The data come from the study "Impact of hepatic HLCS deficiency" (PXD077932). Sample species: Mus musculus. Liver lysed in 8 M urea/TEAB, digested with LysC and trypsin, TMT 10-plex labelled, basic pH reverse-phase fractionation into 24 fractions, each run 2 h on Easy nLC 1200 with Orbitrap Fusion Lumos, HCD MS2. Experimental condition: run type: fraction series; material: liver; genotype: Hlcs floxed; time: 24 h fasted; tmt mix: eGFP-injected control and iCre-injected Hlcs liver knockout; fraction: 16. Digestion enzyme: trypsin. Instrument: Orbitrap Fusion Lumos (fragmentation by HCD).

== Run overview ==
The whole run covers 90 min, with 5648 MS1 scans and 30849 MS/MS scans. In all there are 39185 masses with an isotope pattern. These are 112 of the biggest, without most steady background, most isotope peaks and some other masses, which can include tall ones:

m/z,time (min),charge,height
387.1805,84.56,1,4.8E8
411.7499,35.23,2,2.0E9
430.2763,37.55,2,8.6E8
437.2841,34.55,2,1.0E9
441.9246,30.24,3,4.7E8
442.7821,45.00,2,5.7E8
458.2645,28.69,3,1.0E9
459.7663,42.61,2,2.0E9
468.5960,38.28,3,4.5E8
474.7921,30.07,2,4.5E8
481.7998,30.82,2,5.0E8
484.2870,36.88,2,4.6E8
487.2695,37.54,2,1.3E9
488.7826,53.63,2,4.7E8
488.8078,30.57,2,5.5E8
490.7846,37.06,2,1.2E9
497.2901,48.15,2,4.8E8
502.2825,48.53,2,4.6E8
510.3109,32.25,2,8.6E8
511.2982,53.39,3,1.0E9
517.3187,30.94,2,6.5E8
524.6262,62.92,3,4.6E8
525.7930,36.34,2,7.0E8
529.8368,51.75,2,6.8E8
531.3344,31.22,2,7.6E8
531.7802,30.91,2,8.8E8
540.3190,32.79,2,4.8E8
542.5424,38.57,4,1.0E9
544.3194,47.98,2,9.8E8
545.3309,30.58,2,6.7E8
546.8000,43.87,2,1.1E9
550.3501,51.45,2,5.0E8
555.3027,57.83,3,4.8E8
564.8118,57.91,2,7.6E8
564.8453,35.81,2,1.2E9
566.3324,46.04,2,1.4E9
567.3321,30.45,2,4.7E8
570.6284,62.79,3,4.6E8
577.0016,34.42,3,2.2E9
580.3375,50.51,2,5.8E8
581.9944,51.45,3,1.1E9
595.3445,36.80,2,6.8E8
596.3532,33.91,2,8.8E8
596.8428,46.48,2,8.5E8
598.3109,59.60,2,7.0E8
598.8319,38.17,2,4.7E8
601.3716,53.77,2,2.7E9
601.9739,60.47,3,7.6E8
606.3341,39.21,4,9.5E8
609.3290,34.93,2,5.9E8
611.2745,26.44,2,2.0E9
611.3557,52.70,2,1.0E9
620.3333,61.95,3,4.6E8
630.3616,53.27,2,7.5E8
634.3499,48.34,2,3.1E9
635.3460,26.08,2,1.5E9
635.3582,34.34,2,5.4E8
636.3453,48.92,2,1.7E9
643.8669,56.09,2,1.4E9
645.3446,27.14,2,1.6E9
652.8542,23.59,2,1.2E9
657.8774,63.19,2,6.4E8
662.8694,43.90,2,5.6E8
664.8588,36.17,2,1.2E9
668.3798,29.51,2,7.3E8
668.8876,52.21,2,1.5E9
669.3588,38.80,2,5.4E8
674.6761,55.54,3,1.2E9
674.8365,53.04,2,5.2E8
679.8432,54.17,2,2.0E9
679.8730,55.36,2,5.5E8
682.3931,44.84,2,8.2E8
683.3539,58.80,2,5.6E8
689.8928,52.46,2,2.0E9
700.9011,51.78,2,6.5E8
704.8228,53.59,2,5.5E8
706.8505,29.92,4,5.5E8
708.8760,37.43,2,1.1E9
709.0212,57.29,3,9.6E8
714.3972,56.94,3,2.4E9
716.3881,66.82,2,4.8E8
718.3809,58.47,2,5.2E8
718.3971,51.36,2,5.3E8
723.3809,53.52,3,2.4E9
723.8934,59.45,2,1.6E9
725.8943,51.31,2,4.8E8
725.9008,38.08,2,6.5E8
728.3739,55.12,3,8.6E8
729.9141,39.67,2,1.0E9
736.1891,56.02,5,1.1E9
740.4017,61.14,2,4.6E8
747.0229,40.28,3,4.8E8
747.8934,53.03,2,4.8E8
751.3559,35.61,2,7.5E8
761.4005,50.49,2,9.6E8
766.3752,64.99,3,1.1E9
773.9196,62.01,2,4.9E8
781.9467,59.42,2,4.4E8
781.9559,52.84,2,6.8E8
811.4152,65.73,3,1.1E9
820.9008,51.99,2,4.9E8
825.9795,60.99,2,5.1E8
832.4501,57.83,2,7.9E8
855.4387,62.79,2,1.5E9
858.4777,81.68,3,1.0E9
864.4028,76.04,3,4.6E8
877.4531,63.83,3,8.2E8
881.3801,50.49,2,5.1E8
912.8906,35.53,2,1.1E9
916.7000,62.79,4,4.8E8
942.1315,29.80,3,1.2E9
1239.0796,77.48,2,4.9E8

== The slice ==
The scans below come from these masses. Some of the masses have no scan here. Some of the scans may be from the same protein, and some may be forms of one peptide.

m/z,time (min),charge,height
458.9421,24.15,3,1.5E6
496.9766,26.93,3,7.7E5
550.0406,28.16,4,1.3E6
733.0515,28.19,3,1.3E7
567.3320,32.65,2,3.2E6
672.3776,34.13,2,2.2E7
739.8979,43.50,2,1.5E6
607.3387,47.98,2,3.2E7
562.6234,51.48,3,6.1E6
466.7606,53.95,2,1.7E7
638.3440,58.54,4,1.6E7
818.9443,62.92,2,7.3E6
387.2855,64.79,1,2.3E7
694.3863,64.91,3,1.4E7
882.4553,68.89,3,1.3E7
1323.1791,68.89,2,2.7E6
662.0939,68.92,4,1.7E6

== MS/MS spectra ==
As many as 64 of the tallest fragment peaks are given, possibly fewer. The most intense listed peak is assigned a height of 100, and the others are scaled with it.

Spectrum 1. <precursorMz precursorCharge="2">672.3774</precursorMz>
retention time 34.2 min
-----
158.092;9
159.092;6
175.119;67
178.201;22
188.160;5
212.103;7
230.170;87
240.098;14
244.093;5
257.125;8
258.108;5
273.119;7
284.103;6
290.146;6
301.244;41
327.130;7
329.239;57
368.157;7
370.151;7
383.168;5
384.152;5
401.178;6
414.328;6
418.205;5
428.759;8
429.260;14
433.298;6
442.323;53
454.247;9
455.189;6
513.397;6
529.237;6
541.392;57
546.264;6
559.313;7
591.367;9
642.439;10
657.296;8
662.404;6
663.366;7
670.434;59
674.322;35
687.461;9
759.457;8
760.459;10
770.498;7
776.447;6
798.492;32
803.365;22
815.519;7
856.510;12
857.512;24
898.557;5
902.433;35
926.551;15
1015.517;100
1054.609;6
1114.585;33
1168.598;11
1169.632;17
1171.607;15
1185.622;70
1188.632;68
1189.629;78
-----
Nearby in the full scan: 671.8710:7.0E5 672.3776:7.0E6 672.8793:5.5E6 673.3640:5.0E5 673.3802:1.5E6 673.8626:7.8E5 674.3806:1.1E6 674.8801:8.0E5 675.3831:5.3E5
Peak assignments: {"y1 +R": 175.119, "y2 +D": 290.146, "y3 +Q": 418.205, "y4 +Q": 546.264, "y5 +Q": 674.322, "y6 +E": 803.365, "y7 +V": 902.433, "y8 +L": 1015.517, "b1 +(+229.16)-V": 329.239, "b2 +L": 442.323, "b3 +V": 541.392, "b4 +E": 670.434, "b5 +Q": 798.492, "b6 +Q": 926.551, "b7 +Q": 1054.609, "b8 +D": 1169.632, "y1-NH3": 158.092, "y2-NH3": 273.119, "y3-NH3": 401.178, "y4-NH3": 529.237, "y5-NH3": 657.296, "a1": 301.244, "a2": 414.328, "a3": 513.397, "a4": 642.439, "a5": 770.498, "a6": 898.557, "precursor-H2O^2": 663.366, "int EQ-H2O": 240.098, "int QD": 244.093, "int QQ": 257.125, "int EQ": 258.108, "whole tag": 230.170}
Potential peptides: {"(+229.16)-VLVEQQQDR": "firm"}
From: Protein DDI1 homolog 2 (Ddi2, A2ADY9)

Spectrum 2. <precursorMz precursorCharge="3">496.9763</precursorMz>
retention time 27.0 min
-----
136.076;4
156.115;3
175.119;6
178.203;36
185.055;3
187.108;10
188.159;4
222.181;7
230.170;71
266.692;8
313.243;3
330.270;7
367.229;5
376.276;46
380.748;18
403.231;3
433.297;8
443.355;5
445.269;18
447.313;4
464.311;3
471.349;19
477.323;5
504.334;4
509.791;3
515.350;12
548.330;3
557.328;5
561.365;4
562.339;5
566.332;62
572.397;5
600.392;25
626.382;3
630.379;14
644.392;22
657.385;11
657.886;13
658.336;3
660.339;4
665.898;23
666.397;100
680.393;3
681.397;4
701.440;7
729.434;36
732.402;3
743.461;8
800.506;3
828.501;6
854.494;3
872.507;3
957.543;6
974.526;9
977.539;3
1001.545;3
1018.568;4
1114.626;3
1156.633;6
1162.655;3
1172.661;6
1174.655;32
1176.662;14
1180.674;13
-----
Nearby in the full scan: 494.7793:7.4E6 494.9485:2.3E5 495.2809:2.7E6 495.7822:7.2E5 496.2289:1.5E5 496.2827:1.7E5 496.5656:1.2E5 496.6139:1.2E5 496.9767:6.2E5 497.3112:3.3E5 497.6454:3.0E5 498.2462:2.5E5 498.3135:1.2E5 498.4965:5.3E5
Peak assignments: {"y1 +K(+229.16)": 376.276, "y2^2 +R": 266.692, "y4^2 +VE": 380.748, "y5^2 +E": 445.269, "y6 +E": 1018.568, "y6^2": 509.791, "y7^2 +L": 566.332, "b2 +K(+229.16)L": 471.349, "b3 +E": 600.392, "b4 +E": 729.434, "b5 +V": 828.501, "b6 +E": 957.543, "b7^2 +R": 557.328, "y2-NH3": 515.350, "y3-NH3": 644.392, "y4-NH3": 743.461, "y5-NH3": 872.507, "y6-NH3": 1001.545, "y7-NH3": 1114.626, "a1": 330.270, "a2": 443.355, "a3": 572.397, "a4": 701.440, "a5": 800.506, "whole tag": 230.170}
Potential peptides: {"K(+229.16)LEEVERK(+229.16)": "fair", "(+229.16)-KLEEVERK(+229.16)": "speculative"}
The doubt is over which residue is modified.
From: Eukaryotic translation initiation factor 3 subunit A (Eif3a, P23116)

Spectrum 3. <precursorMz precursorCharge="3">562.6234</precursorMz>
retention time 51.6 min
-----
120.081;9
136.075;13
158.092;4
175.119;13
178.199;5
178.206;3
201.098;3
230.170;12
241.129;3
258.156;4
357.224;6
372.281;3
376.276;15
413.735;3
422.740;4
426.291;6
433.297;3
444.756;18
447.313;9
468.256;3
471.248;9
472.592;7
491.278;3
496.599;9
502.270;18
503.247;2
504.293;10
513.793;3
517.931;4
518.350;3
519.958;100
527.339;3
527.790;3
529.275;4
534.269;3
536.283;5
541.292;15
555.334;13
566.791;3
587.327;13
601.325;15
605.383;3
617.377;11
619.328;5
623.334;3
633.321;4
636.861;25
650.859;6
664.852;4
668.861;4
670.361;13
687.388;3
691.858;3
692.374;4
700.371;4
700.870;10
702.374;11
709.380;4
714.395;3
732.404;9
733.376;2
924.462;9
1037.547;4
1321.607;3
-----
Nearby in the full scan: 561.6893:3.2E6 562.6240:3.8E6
Peak assignments: {"y1 +R": 175.119, "y8^2": 534.269, "b3 +(+229.16)-M(+15.99)LE": 619.328, "b6^2 +DRD": 503.247, "b8^2 +LF": 633.321, "y1-NH3": 158.092, "y2-CH4SO": 258.156, "y3-CH4SO": 357.224, "y4-CH4SO": 504.293, "y5-CH4SO": 617.377, "y6-CH4SO": 732.404, "y8-CH4SO^2": 502.270, "b2-CH4SO": 426.291, "b3-CH4SO": 555.334, "b3-H2O": 601.325, "b4-CH4SO": 670.361, "precursor-CH4SO^3": 541.292, "imm(F)": 120.081, "whole tag": 230.170}
Potential peptides: {"(+229.16)-M(+15.99)LEDRDLFVM(+15.99)R": "good"}
From: Eukaryotic translation initiation factor 3 subunit A (Eif3a, P23116)

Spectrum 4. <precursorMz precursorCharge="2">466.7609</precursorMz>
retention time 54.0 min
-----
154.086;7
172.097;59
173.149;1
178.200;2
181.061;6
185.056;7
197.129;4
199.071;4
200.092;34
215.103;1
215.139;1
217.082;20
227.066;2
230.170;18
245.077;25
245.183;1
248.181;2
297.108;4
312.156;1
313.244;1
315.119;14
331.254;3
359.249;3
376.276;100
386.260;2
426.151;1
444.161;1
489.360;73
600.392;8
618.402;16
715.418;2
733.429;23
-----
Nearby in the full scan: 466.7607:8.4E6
Peak assignments: none
Potential peptides: none found

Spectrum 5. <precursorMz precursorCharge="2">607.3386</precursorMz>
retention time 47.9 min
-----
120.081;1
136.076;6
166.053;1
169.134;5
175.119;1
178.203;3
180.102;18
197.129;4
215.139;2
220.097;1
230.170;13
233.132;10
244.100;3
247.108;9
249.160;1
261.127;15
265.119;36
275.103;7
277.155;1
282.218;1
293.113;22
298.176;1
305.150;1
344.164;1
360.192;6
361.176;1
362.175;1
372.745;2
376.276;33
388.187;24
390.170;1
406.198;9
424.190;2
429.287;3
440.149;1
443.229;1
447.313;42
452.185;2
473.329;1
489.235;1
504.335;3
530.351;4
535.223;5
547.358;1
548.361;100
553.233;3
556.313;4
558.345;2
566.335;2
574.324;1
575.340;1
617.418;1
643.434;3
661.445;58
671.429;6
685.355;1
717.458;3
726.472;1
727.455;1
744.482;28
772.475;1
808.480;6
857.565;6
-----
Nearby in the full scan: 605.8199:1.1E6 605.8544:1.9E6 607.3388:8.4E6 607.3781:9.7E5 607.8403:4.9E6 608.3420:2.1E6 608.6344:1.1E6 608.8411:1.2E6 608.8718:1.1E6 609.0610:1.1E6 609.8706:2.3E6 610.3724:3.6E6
Peak assignments: {"y1 +K(+229.16)": 376.276, "y2 +A": 447.313, "y3 +T": 548.361, "y4 +I": 661.445, "y5 +M(+15.99)": 808.480, "b2 +EY": 293.113, "b3 +L": 406.198, "b4 +M(+15.99)": 553.233, "y3-H2O": 530.351, "y4-H2O": 643.434, "y5-CH4SO": 744.482, "y6-CH4SO": 857.565, "b2-H2O": 275.103, "b3-H2O": 388.187, "b4-CH4SO": 489.235, "b4-H2O": 535.223, "a2": 265.119, "precursor-CH4SO^2": 575.340, "int IT-H2O": 197.129, "int IT": 215.139, "int LM(+15.99)-CO": 233.132, "int YL-CO": 249.160, "int LM(+15.99)": 261.127, "int YL": 277.155, "int M(+15.99)IT-H2O": 344.164, "int M(+15.99)IT": 362.175, "int YLM(+15.99)": 424.190, "imm(Y)": 136.076, "whole tag": 230.170}
Potential peptides: {"EYLM(+15.99)ITAK(+229.16)": "firm"}
From: Hydroxylysine kinase (Hykk, Q5U5V2)

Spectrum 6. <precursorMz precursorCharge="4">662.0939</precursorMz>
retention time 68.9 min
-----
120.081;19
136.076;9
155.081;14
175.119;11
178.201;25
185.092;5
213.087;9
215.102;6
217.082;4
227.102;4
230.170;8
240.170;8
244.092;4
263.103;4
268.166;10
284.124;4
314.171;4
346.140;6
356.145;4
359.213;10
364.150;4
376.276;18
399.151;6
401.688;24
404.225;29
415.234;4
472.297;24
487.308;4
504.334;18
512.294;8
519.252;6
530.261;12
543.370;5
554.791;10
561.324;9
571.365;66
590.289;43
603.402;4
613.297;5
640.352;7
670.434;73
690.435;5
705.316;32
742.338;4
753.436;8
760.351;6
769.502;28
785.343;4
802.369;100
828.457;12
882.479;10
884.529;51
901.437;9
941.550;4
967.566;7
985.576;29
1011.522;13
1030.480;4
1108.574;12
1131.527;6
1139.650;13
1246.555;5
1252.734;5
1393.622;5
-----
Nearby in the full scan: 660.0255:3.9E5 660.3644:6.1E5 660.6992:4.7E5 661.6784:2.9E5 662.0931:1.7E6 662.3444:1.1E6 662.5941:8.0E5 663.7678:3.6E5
Peak assignments: {"y1 +R": 175.119, "y3 +TQ": 404.225, "y4 +D": 519.252, "y5 +A": 590.289, "y6 +D": 705.316, "y7 +P": 802.369, "y7^2": 401.688, "y8 +V": 901.437, "y9 +E": 1030.480, "y10 +T": 1131.527, "y11 +D": 1246.555, "y12 +F": 1393.622, "b1 +(+229.16)-E": 359.213, "b2 +L": 472.297, "b3 +V": 571.365, "b4 +V": 670.434, "b5 +V": 769.502, "b6 +D": 884.529, "b7 +T": 985.576, "b9 +PG": 1139.650, "b10 +I": 1252.734, "y7-NH3": 785.343, "b7-H2O": 967.566, "a3": 543.370, "int PG": 155.081, "int PD-CO": 185.092, "int PD": 213.087, "int VD": 215.102, "int DT": 217.082, "int FD": 263.103, "int PGI": 268.166, "int PDA": 284.124, "int VVD": 314.171, "int FDT-H2O": 346.140, "int FDT": 364.150, "int PDAD": 399.151, "int PGIF": 415.234, "int PGIFD": 530.261, "imm(F)": 120.081, "whole tag": 230.170}
Potential peptides: {"(+229.16)-ELVVVDTPGIFDTEVPDADTQR": "firm"}
From: GTPase IMAP family member 4 (Gimap4, Q99JY3)

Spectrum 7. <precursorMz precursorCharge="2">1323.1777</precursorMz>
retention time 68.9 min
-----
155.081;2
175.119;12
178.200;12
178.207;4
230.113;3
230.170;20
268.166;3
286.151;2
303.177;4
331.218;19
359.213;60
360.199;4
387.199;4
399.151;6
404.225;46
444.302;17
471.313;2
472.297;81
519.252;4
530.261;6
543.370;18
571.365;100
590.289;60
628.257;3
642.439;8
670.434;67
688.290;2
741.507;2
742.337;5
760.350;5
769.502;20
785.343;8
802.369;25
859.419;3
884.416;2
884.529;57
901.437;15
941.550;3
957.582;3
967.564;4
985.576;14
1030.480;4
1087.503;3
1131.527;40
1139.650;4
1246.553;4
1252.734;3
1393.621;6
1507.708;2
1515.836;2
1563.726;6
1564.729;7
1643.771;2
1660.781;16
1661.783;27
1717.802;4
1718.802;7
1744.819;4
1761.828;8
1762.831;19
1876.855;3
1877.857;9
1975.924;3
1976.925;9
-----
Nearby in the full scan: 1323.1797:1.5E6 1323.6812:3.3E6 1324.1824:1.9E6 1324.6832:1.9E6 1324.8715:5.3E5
The same neutral mass as scan 6, in a different charge state and at about the same time. Shared peaks include scan 6's y4, y5, y7, y8, y9, y10, y11 and y12.
Peak assignments: {"y1 +R": 175.119, "y2 +Q": 303.177, "y3 +T": 404.225, "y4 +D": 519.252, "y5 +A": 590.289, "y7 +PD": 802.369, "y8 +V": 901.437, "y9 +E": 1030.480, "y10 +T": 1131.527, "y11 +D": 1246.553, "y12 +F": 1393.621, "y14 +GI": 1563.726, "y15 +P": 1660.781, "y16 +T": 1761.828, "y17 +D": 1876.855, "y18 +V": 1975.924, "b1 +(+229.16)-E": 359.213, "b2 +L": 472.297, "b3 +V": 571.365, "b4 +V": 670.434, "b5 +V": 769.502, "b6 +D": 884.529, "b7 +T": 985.576, "b9 +PG": 1139.650, "b10 +I": 1252.734, "y2-NH3": 286.151, "y3-NH3": 387.199, "y6-NH3": 688.290, "y7-NH3": 785.343, "y8-NH3": 884.416, "b7-H2O": 967.564, "a1": 331.218, "a2": 444.302, "a3": 543.370, "a4": 642.439, "a5": 741.507, "a7": 957.582, "int PG": 155.081, "int TQ": 230.113, "int PGI": 268.166, "int PDAD": 399.151, "int PGIFD": 530.261, "int PDADTQ": 628.257, "whole tag": 230.170, "y14 iso1": 1564.729, "y15 iso1": 1661.783}
Potential peptides: {"(+229.16)-ELVVVDTPGIFDTEVPDADTQR": "firm"}
From: GTPase IMAP family member 4 (Gimap4, Q99JY3)

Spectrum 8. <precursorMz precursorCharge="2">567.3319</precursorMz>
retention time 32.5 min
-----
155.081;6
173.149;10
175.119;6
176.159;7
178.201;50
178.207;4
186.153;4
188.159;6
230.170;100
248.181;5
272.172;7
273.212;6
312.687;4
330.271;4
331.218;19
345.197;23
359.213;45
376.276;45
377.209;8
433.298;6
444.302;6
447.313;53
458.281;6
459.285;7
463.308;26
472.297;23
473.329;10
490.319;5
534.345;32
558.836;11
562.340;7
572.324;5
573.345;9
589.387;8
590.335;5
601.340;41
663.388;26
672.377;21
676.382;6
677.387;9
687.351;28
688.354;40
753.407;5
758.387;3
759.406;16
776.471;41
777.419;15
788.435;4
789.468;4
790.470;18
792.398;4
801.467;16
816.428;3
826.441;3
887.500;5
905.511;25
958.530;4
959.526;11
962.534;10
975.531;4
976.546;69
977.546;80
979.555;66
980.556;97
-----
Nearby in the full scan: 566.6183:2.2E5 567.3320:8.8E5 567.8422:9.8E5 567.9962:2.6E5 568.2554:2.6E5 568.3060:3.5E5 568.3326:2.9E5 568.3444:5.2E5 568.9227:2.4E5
Peak assignments: none
Potential peptides: no reliable match

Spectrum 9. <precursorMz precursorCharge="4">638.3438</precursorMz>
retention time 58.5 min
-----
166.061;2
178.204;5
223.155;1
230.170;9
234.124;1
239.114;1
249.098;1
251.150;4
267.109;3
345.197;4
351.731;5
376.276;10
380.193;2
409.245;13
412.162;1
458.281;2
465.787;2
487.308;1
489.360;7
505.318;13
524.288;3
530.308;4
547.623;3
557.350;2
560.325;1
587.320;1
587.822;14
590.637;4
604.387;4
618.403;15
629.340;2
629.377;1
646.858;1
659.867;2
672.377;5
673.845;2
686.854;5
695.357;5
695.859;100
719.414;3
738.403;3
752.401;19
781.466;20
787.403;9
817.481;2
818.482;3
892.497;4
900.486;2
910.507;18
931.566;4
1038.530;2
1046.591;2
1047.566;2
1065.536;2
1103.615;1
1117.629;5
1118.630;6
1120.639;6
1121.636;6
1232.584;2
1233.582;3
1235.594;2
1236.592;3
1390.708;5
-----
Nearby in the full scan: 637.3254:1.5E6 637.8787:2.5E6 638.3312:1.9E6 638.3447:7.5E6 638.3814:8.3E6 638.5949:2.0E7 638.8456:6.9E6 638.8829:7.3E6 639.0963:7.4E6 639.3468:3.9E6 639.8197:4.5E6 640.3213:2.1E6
Peak assignments: {"y1 +K(+229.16)": 376.276, "y2 +E": 505.318, "y3 +L": 618.403, "y4 +Y": 781.466, "y5 +E": 910.507, "y6 +H": 1047.566, "y6^2": 524.288, "b2^2 +(+229.16)-K(+229.16)D": 351.731, "b3 +D": 817.481, "b3^2": 409.245, "b4^2 +L": 465.787, "b5^2 +E": 530.308, "b6^2 +D": 587.822, "b8 +TD": 1390.708, "b8^2": 695.859, "b9^2 +I": 752.401, "b10^3 +H": 547.623, "b11^3 +E": 590.637, "y2-H2O": 487.308, "y5-H2O": 892.497, "b7-H2O^2": 629.340, "b8-H2O^2": 686.854, "int IH-CO": 223.155, "int HE-CO": 239.114, "int HE-H2O": 249.098, "int IH": 251.150, "int HE": 267.109, "int IHE": 380.193, "whole tag": 230.170}
Potential peptides: {"(+229.16)-K(+229.16)DDLEDTDIHEYLEK(+229.16)": "firm"}
From: GTPase IMAP family member 4 (Gimap4, Q99JY3)

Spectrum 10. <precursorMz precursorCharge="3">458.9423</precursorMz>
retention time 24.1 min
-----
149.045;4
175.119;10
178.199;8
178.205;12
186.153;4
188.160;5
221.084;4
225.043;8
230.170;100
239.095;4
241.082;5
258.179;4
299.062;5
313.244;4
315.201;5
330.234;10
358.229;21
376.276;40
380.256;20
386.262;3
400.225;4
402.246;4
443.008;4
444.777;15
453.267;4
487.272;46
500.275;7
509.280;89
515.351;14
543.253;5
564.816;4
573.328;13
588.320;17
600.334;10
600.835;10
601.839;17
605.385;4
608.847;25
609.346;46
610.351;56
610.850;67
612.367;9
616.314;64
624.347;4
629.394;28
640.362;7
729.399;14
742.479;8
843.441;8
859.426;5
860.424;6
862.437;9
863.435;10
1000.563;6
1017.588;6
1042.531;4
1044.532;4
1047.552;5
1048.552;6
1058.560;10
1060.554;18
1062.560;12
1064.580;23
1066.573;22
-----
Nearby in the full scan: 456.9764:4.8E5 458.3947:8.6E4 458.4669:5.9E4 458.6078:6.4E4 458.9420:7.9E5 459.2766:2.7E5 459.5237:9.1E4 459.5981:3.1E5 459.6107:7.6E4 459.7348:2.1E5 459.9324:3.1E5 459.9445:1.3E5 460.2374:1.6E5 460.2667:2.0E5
Peak assignments: {"y1 +K(+229.16)": 376.276, "y4^2 +LNR": 380.256, "y5^2 +E": 444.777, "y6 +E": 1017.588, "b1 +(+229.16)-Q": 358.229, "b2 +E": 487.272, "b3 +E": 616.314, "b4 +L": 729.399, "b5 +N": 843.441, "b6^2 +R": 500.275, "y2-NH3": 515.351, "y2-NH3^2": 258.179, "y3-NH3": 629.394, "y3-NH3^2": 315.201, "y4-NH3": 742.479, "y6-NH3": 1000.563, "a1": 330.234, "a3": 588.320, "precursor-NH3^3": 453.267, "whole tag": 230.170}
Potential peptides: {"(+229.16)-QEELNRK(+229.16)": "firm"}
From: Secretory carrier-associated membrane protein 3 (Scamp3, O35609)

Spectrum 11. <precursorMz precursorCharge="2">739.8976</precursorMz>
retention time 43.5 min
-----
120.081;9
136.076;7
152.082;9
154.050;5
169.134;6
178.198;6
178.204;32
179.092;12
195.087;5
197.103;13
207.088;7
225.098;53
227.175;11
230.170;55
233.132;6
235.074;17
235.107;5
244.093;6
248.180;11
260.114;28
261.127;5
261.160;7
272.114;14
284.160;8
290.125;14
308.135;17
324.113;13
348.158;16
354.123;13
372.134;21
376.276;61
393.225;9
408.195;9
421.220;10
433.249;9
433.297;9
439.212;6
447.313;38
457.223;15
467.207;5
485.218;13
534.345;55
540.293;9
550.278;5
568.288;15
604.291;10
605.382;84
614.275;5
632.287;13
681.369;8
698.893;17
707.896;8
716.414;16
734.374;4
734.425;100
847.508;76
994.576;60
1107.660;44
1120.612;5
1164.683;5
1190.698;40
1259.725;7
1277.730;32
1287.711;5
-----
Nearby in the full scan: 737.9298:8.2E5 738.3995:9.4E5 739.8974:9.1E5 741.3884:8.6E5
Peak assignments: none
Potential peptides: unknown

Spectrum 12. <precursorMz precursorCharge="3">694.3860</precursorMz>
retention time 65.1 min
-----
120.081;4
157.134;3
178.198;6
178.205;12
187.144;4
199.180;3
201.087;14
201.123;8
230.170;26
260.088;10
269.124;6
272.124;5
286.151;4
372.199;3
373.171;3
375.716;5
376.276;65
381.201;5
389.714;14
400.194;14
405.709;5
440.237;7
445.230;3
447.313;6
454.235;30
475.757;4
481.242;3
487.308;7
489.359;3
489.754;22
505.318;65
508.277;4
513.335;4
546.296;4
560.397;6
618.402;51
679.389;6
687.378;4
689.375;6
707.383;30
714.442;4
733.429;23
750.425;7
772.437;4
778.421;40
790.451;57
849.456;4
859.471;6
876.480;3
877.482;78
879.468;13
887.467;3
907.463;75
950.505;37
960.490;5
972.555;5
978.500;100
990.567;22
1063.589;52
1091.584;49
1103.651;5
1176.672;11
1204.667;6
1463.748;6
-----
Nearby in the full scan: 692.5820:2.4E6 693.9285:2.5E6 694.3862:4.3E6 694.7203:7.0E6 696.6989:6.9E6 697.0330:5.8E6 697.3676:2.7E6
Peak assignments: {"y1 +K(+229.16)": 376.276, "y2 +E": 505.318, "y3 +L": 618.402, "y4 +D": 733.429, "y5 +G": 790.451, "y6 +S": 877.482, "y7 +L": 990.567, "y8 +L": 1103.651, "b2 +ER": 286.151, "b3 +N": 400.194, "b6 +PPL": 707.383, "b7 +A": 778.421, "b7^2": 389.714, "b8 +E": 907.463, "b8^2": 454.235, "b9 +A": 978.500, "b9^2": 489.754, "b10 +L": 1091.584, "b10^2": 546.296, "b11 +L": 1204.667, "b14 +SGD": 1463.748, "y2-H2O": 487.308, "y5-H2O": 772.437, "y6-H2O": 859.471, "y7-H2O": 972.555, "b2-NH3": 269.124, "b6-H2O": 689.375, "b7-NH3^2": 381.201, "b8-H2O^2": 445.230, "b9-H2O": 960.490, "b9-NH3^2": 481.242, "a3": 372.199, "a6": 679.389, "a7": 750.425, "a8": 879.468, "a9": 950.505, "a10": 1063.589, "a11": 1176.672, "int AE": 201.087, "int LS": 201.123, "int SGD": 260.088, "int AEA": 272.124, "int LSGD": 373.171, "int PPLAE": 508.277, "whole tag": 230.170}
Potential peptides: {"ERNPPLAEALLSGDLEK(+229.16)": "firm"}
From: Protein DDI1 homolog 2 (Ddi2, A2ADY9)

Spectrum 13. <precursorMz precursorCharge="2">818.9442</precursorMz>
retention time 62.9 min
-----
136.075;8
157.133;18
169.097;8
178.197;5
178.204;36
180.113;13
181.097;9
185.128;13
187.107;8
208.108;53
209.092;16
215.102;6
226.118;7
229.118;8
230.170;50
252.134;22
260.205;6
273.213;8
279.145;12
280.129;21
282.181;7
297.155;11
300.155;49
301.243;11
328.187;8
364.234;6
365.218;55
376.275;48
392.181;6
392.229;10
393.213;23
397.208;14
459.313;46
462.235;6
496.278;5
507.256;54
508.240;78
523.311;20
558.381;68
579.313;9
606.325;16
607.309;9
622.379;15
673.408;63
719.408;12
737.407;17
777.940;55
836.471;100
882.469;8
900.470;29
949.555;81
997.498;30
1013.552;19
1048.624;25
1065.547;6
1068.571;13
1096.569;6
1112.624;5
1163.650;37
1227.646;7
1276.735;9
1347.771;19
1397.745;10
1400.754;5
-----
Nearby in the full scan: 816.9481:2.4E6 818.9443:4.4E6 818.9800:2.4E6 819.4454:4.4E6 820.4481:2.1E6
Peak assignments: {"y1 +K(+229.16)": 376.275, "y2 +M(+15.99)": 523.311, "y3 +V": 622.379, "y6 +LYD": 1013.552, "y7 +V": 1112.624, "y8 +D": 1227.646, "b2 +QP": 226.118, "b3 +A": 297.155, "y2-CH4SO": 459.313, "y3-CH4SO": 558.381, "y4-CH4SO": 673.408, "y5-CH4SO": 836.471, "y6-CH4SO": 949.555, "y7-CH4SO": 1048.624, "y8-CH4SO": 1163.650, "y9-CH4SO": 1276.735, "y10-CH4SO": 1347.771, "b2-H2O": 208.108, "b2-NH3": 209.092, "b3-H2O": 279.145, "b3-NH3": 280.129, "b4-H2O": 392.229, "b4-NH3": 393.213, "b5-H2O": 507.256, "b5-NH3": 508.240, "b6-H2O": 606.325, "b6-NH3": 607.309, "b7-H2O": 719.408, "b8-H2O": 882.469, "b9-H2O": 997.498, "b10-H2O": 1096.569, "int PAL": 282.181, "int ALD": 300.155, "int LDV": 328.187, "int LYD": 392.181, "int PALD": 397.208, "int PALDV": 496.278, "imm(Y)": 136.075, "whole tag": 230.170}
Potential peptides: {"QPALDVLYDVM(+15.99)K(+229.16)": "firm"}
From: Eukaryotic translation initiation factor 3 subunit A (Eif3a, P23116)

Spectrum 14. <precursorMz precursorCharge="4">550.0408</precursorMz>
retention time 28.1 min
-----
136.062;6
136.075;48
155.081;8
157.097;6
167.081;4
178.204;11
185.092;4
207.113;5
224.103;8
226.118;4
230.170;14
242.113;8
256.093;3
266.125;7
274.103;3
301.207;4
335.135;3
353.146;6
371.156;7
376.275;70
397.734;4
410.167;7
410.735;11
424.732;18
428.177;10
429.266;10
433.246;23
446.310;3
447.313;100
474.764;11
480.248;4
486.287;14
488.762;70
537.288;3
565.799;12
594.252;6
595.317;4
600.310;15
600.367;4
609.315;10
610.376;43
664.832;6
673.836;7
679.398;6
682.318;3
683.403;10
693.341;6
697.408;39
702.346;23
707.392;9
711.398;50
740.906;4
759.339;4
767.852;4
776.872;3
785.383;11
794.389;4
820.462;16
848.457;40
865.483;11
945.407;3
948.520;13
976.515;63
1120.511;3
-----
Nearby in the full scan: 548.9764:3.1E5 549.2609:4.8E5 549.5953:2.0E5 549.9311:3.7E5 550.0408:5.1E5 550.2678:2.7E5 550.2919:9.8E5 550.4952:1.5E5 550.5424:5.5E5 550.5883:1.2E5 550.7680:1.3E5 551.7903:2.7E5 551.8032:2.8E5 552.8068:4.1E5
Peak assignments: {"y1 +K(+229.16)": 376.275, "y2 +A": 447.313, "y3 +Y": 610.376, "y4 +S": 697.408, "y5^2 +P": 397.734, "b1 +(+229.16)-A": 301.207, "b2 +Q": 429.266, "b3 +G": 486.287, "b5 +PQ": 711.398, "b6 +H": 848.457, "b6^2": 424.732, "b7 +Q": 976.515, "b7^2": 488.762, "b8^2 +P": 537.288, "b9^2 +G": 565.799, "b10^2 +S": 609.315, "b11^2 +E": 673.836, "b12^2 +G": 702.346, "b14^2 +PS": 794.389, "y4-H2O": 679.398, "b7-NH3^2": 480.248, "b10-H2O^2": 600.310, "b11-H2O^2": 664.832, "b12-H2O^2": 693.341, "b14-H2O^2": 785.383, "a5": 683.403, "a6": 820.462, "a7": 948.520, "int GP": 155.081, "int PS-CO": 157.097, "int PS-H2O": 167.081, "int PS": 185.092, "int PGS-H2O": 224.103, "int PQ": 226.118, "int PGS": 242.113, "int GSE-H2O": 256.093, "int QH": 266.125, "int GSE": 274.103, "int PGSE": 371.156, "int PGSEG": 428.177, "imm(Y)": 136.075, "whole tag": 230.170}
Potential peptides: {"(+229.16)-AQGPQHQPGSEGPSYAK(+229.16)": "firm"}
From: Mitochondrial import inner membrane translocase subunit TIM50 (Timm50, Q9D880)

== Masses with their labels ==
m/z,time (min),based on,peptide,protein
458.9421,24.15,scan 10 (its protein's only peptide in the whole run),(+229.16)-QEELNRK(+229.16),Scamp3 (rests on one peptide)
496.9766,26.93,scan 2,K(+229.16)LEEVERK(+229.16) (site uncertain),Eif3a
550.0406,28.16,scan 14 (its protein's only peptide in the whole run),(+229.16)-AQGPQHQPGSEGPSYAK(+229.16),Timm50 (rests on one peptide)
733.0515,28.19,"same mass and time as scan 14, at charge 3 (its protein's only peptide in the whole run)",(+229.16)-AQGPQHQPGSEGPSYAK(+229.16),Timm50 (rests on one peptide)
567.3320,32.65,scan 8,unlabelled,-
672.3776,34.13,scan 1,(+229.16)-VLVEQQQDR,Ddi2
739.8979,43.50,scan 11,unlabelled,-
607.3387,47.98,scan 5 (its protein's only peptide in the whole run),EYLM(+15.99)ITAK(+229.16),Hykk (rests on one peptide)
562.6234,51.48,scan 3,(+229.16)-M(+15.99)LEDRDLFVM(+15.99)R,Eif3a
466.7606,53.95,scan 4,unlabelled,-
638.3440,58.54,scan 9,(+229.16)-K(+229.16)DDLEDTDIHEYLEK(+229.16),Gimap4
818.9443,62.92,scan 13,QPALDVLYDVM(+15.99)K(+229.16),Eif3a
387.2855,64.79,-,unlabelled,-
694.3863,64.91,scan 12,ERNPPLAEALLSGDLEK(+229.16),Ddi2
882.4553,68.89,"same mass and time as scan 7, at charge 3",(+229.16)-ELVVVDTPGIFDTEVPDADTQR,Gimap4
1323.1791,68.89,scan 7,(+229.16)-ELVVVDTPGIFDTEVPDADTQR,Gimap4
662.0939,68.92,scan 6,(+229.16)-ELVVVDTPGIFDTEVPDADTQR,Gimap4

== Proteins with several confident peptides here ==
- Scans 1 and 12: 2 peptides of Protein DDI1 homolog 2 (Ddi2, A2ADY9). These scans cover residues 154-170 and 174-182 of its 399 residues.
- Scans 2, 3 and 13: 3 peptides of Eukaryotic translation initiation factor 3 subunit A (Eif3a, P23116). These scans cover residues 25-36, 753-763 and 850-857 of its 1344 residues.
- Scans 6, 7 and 9: 2 peptides of GTPase IMAP family member 4 (Gimap4, Q99JY3). These scans cover residues 80-101 and 156-170 of its 328 residues.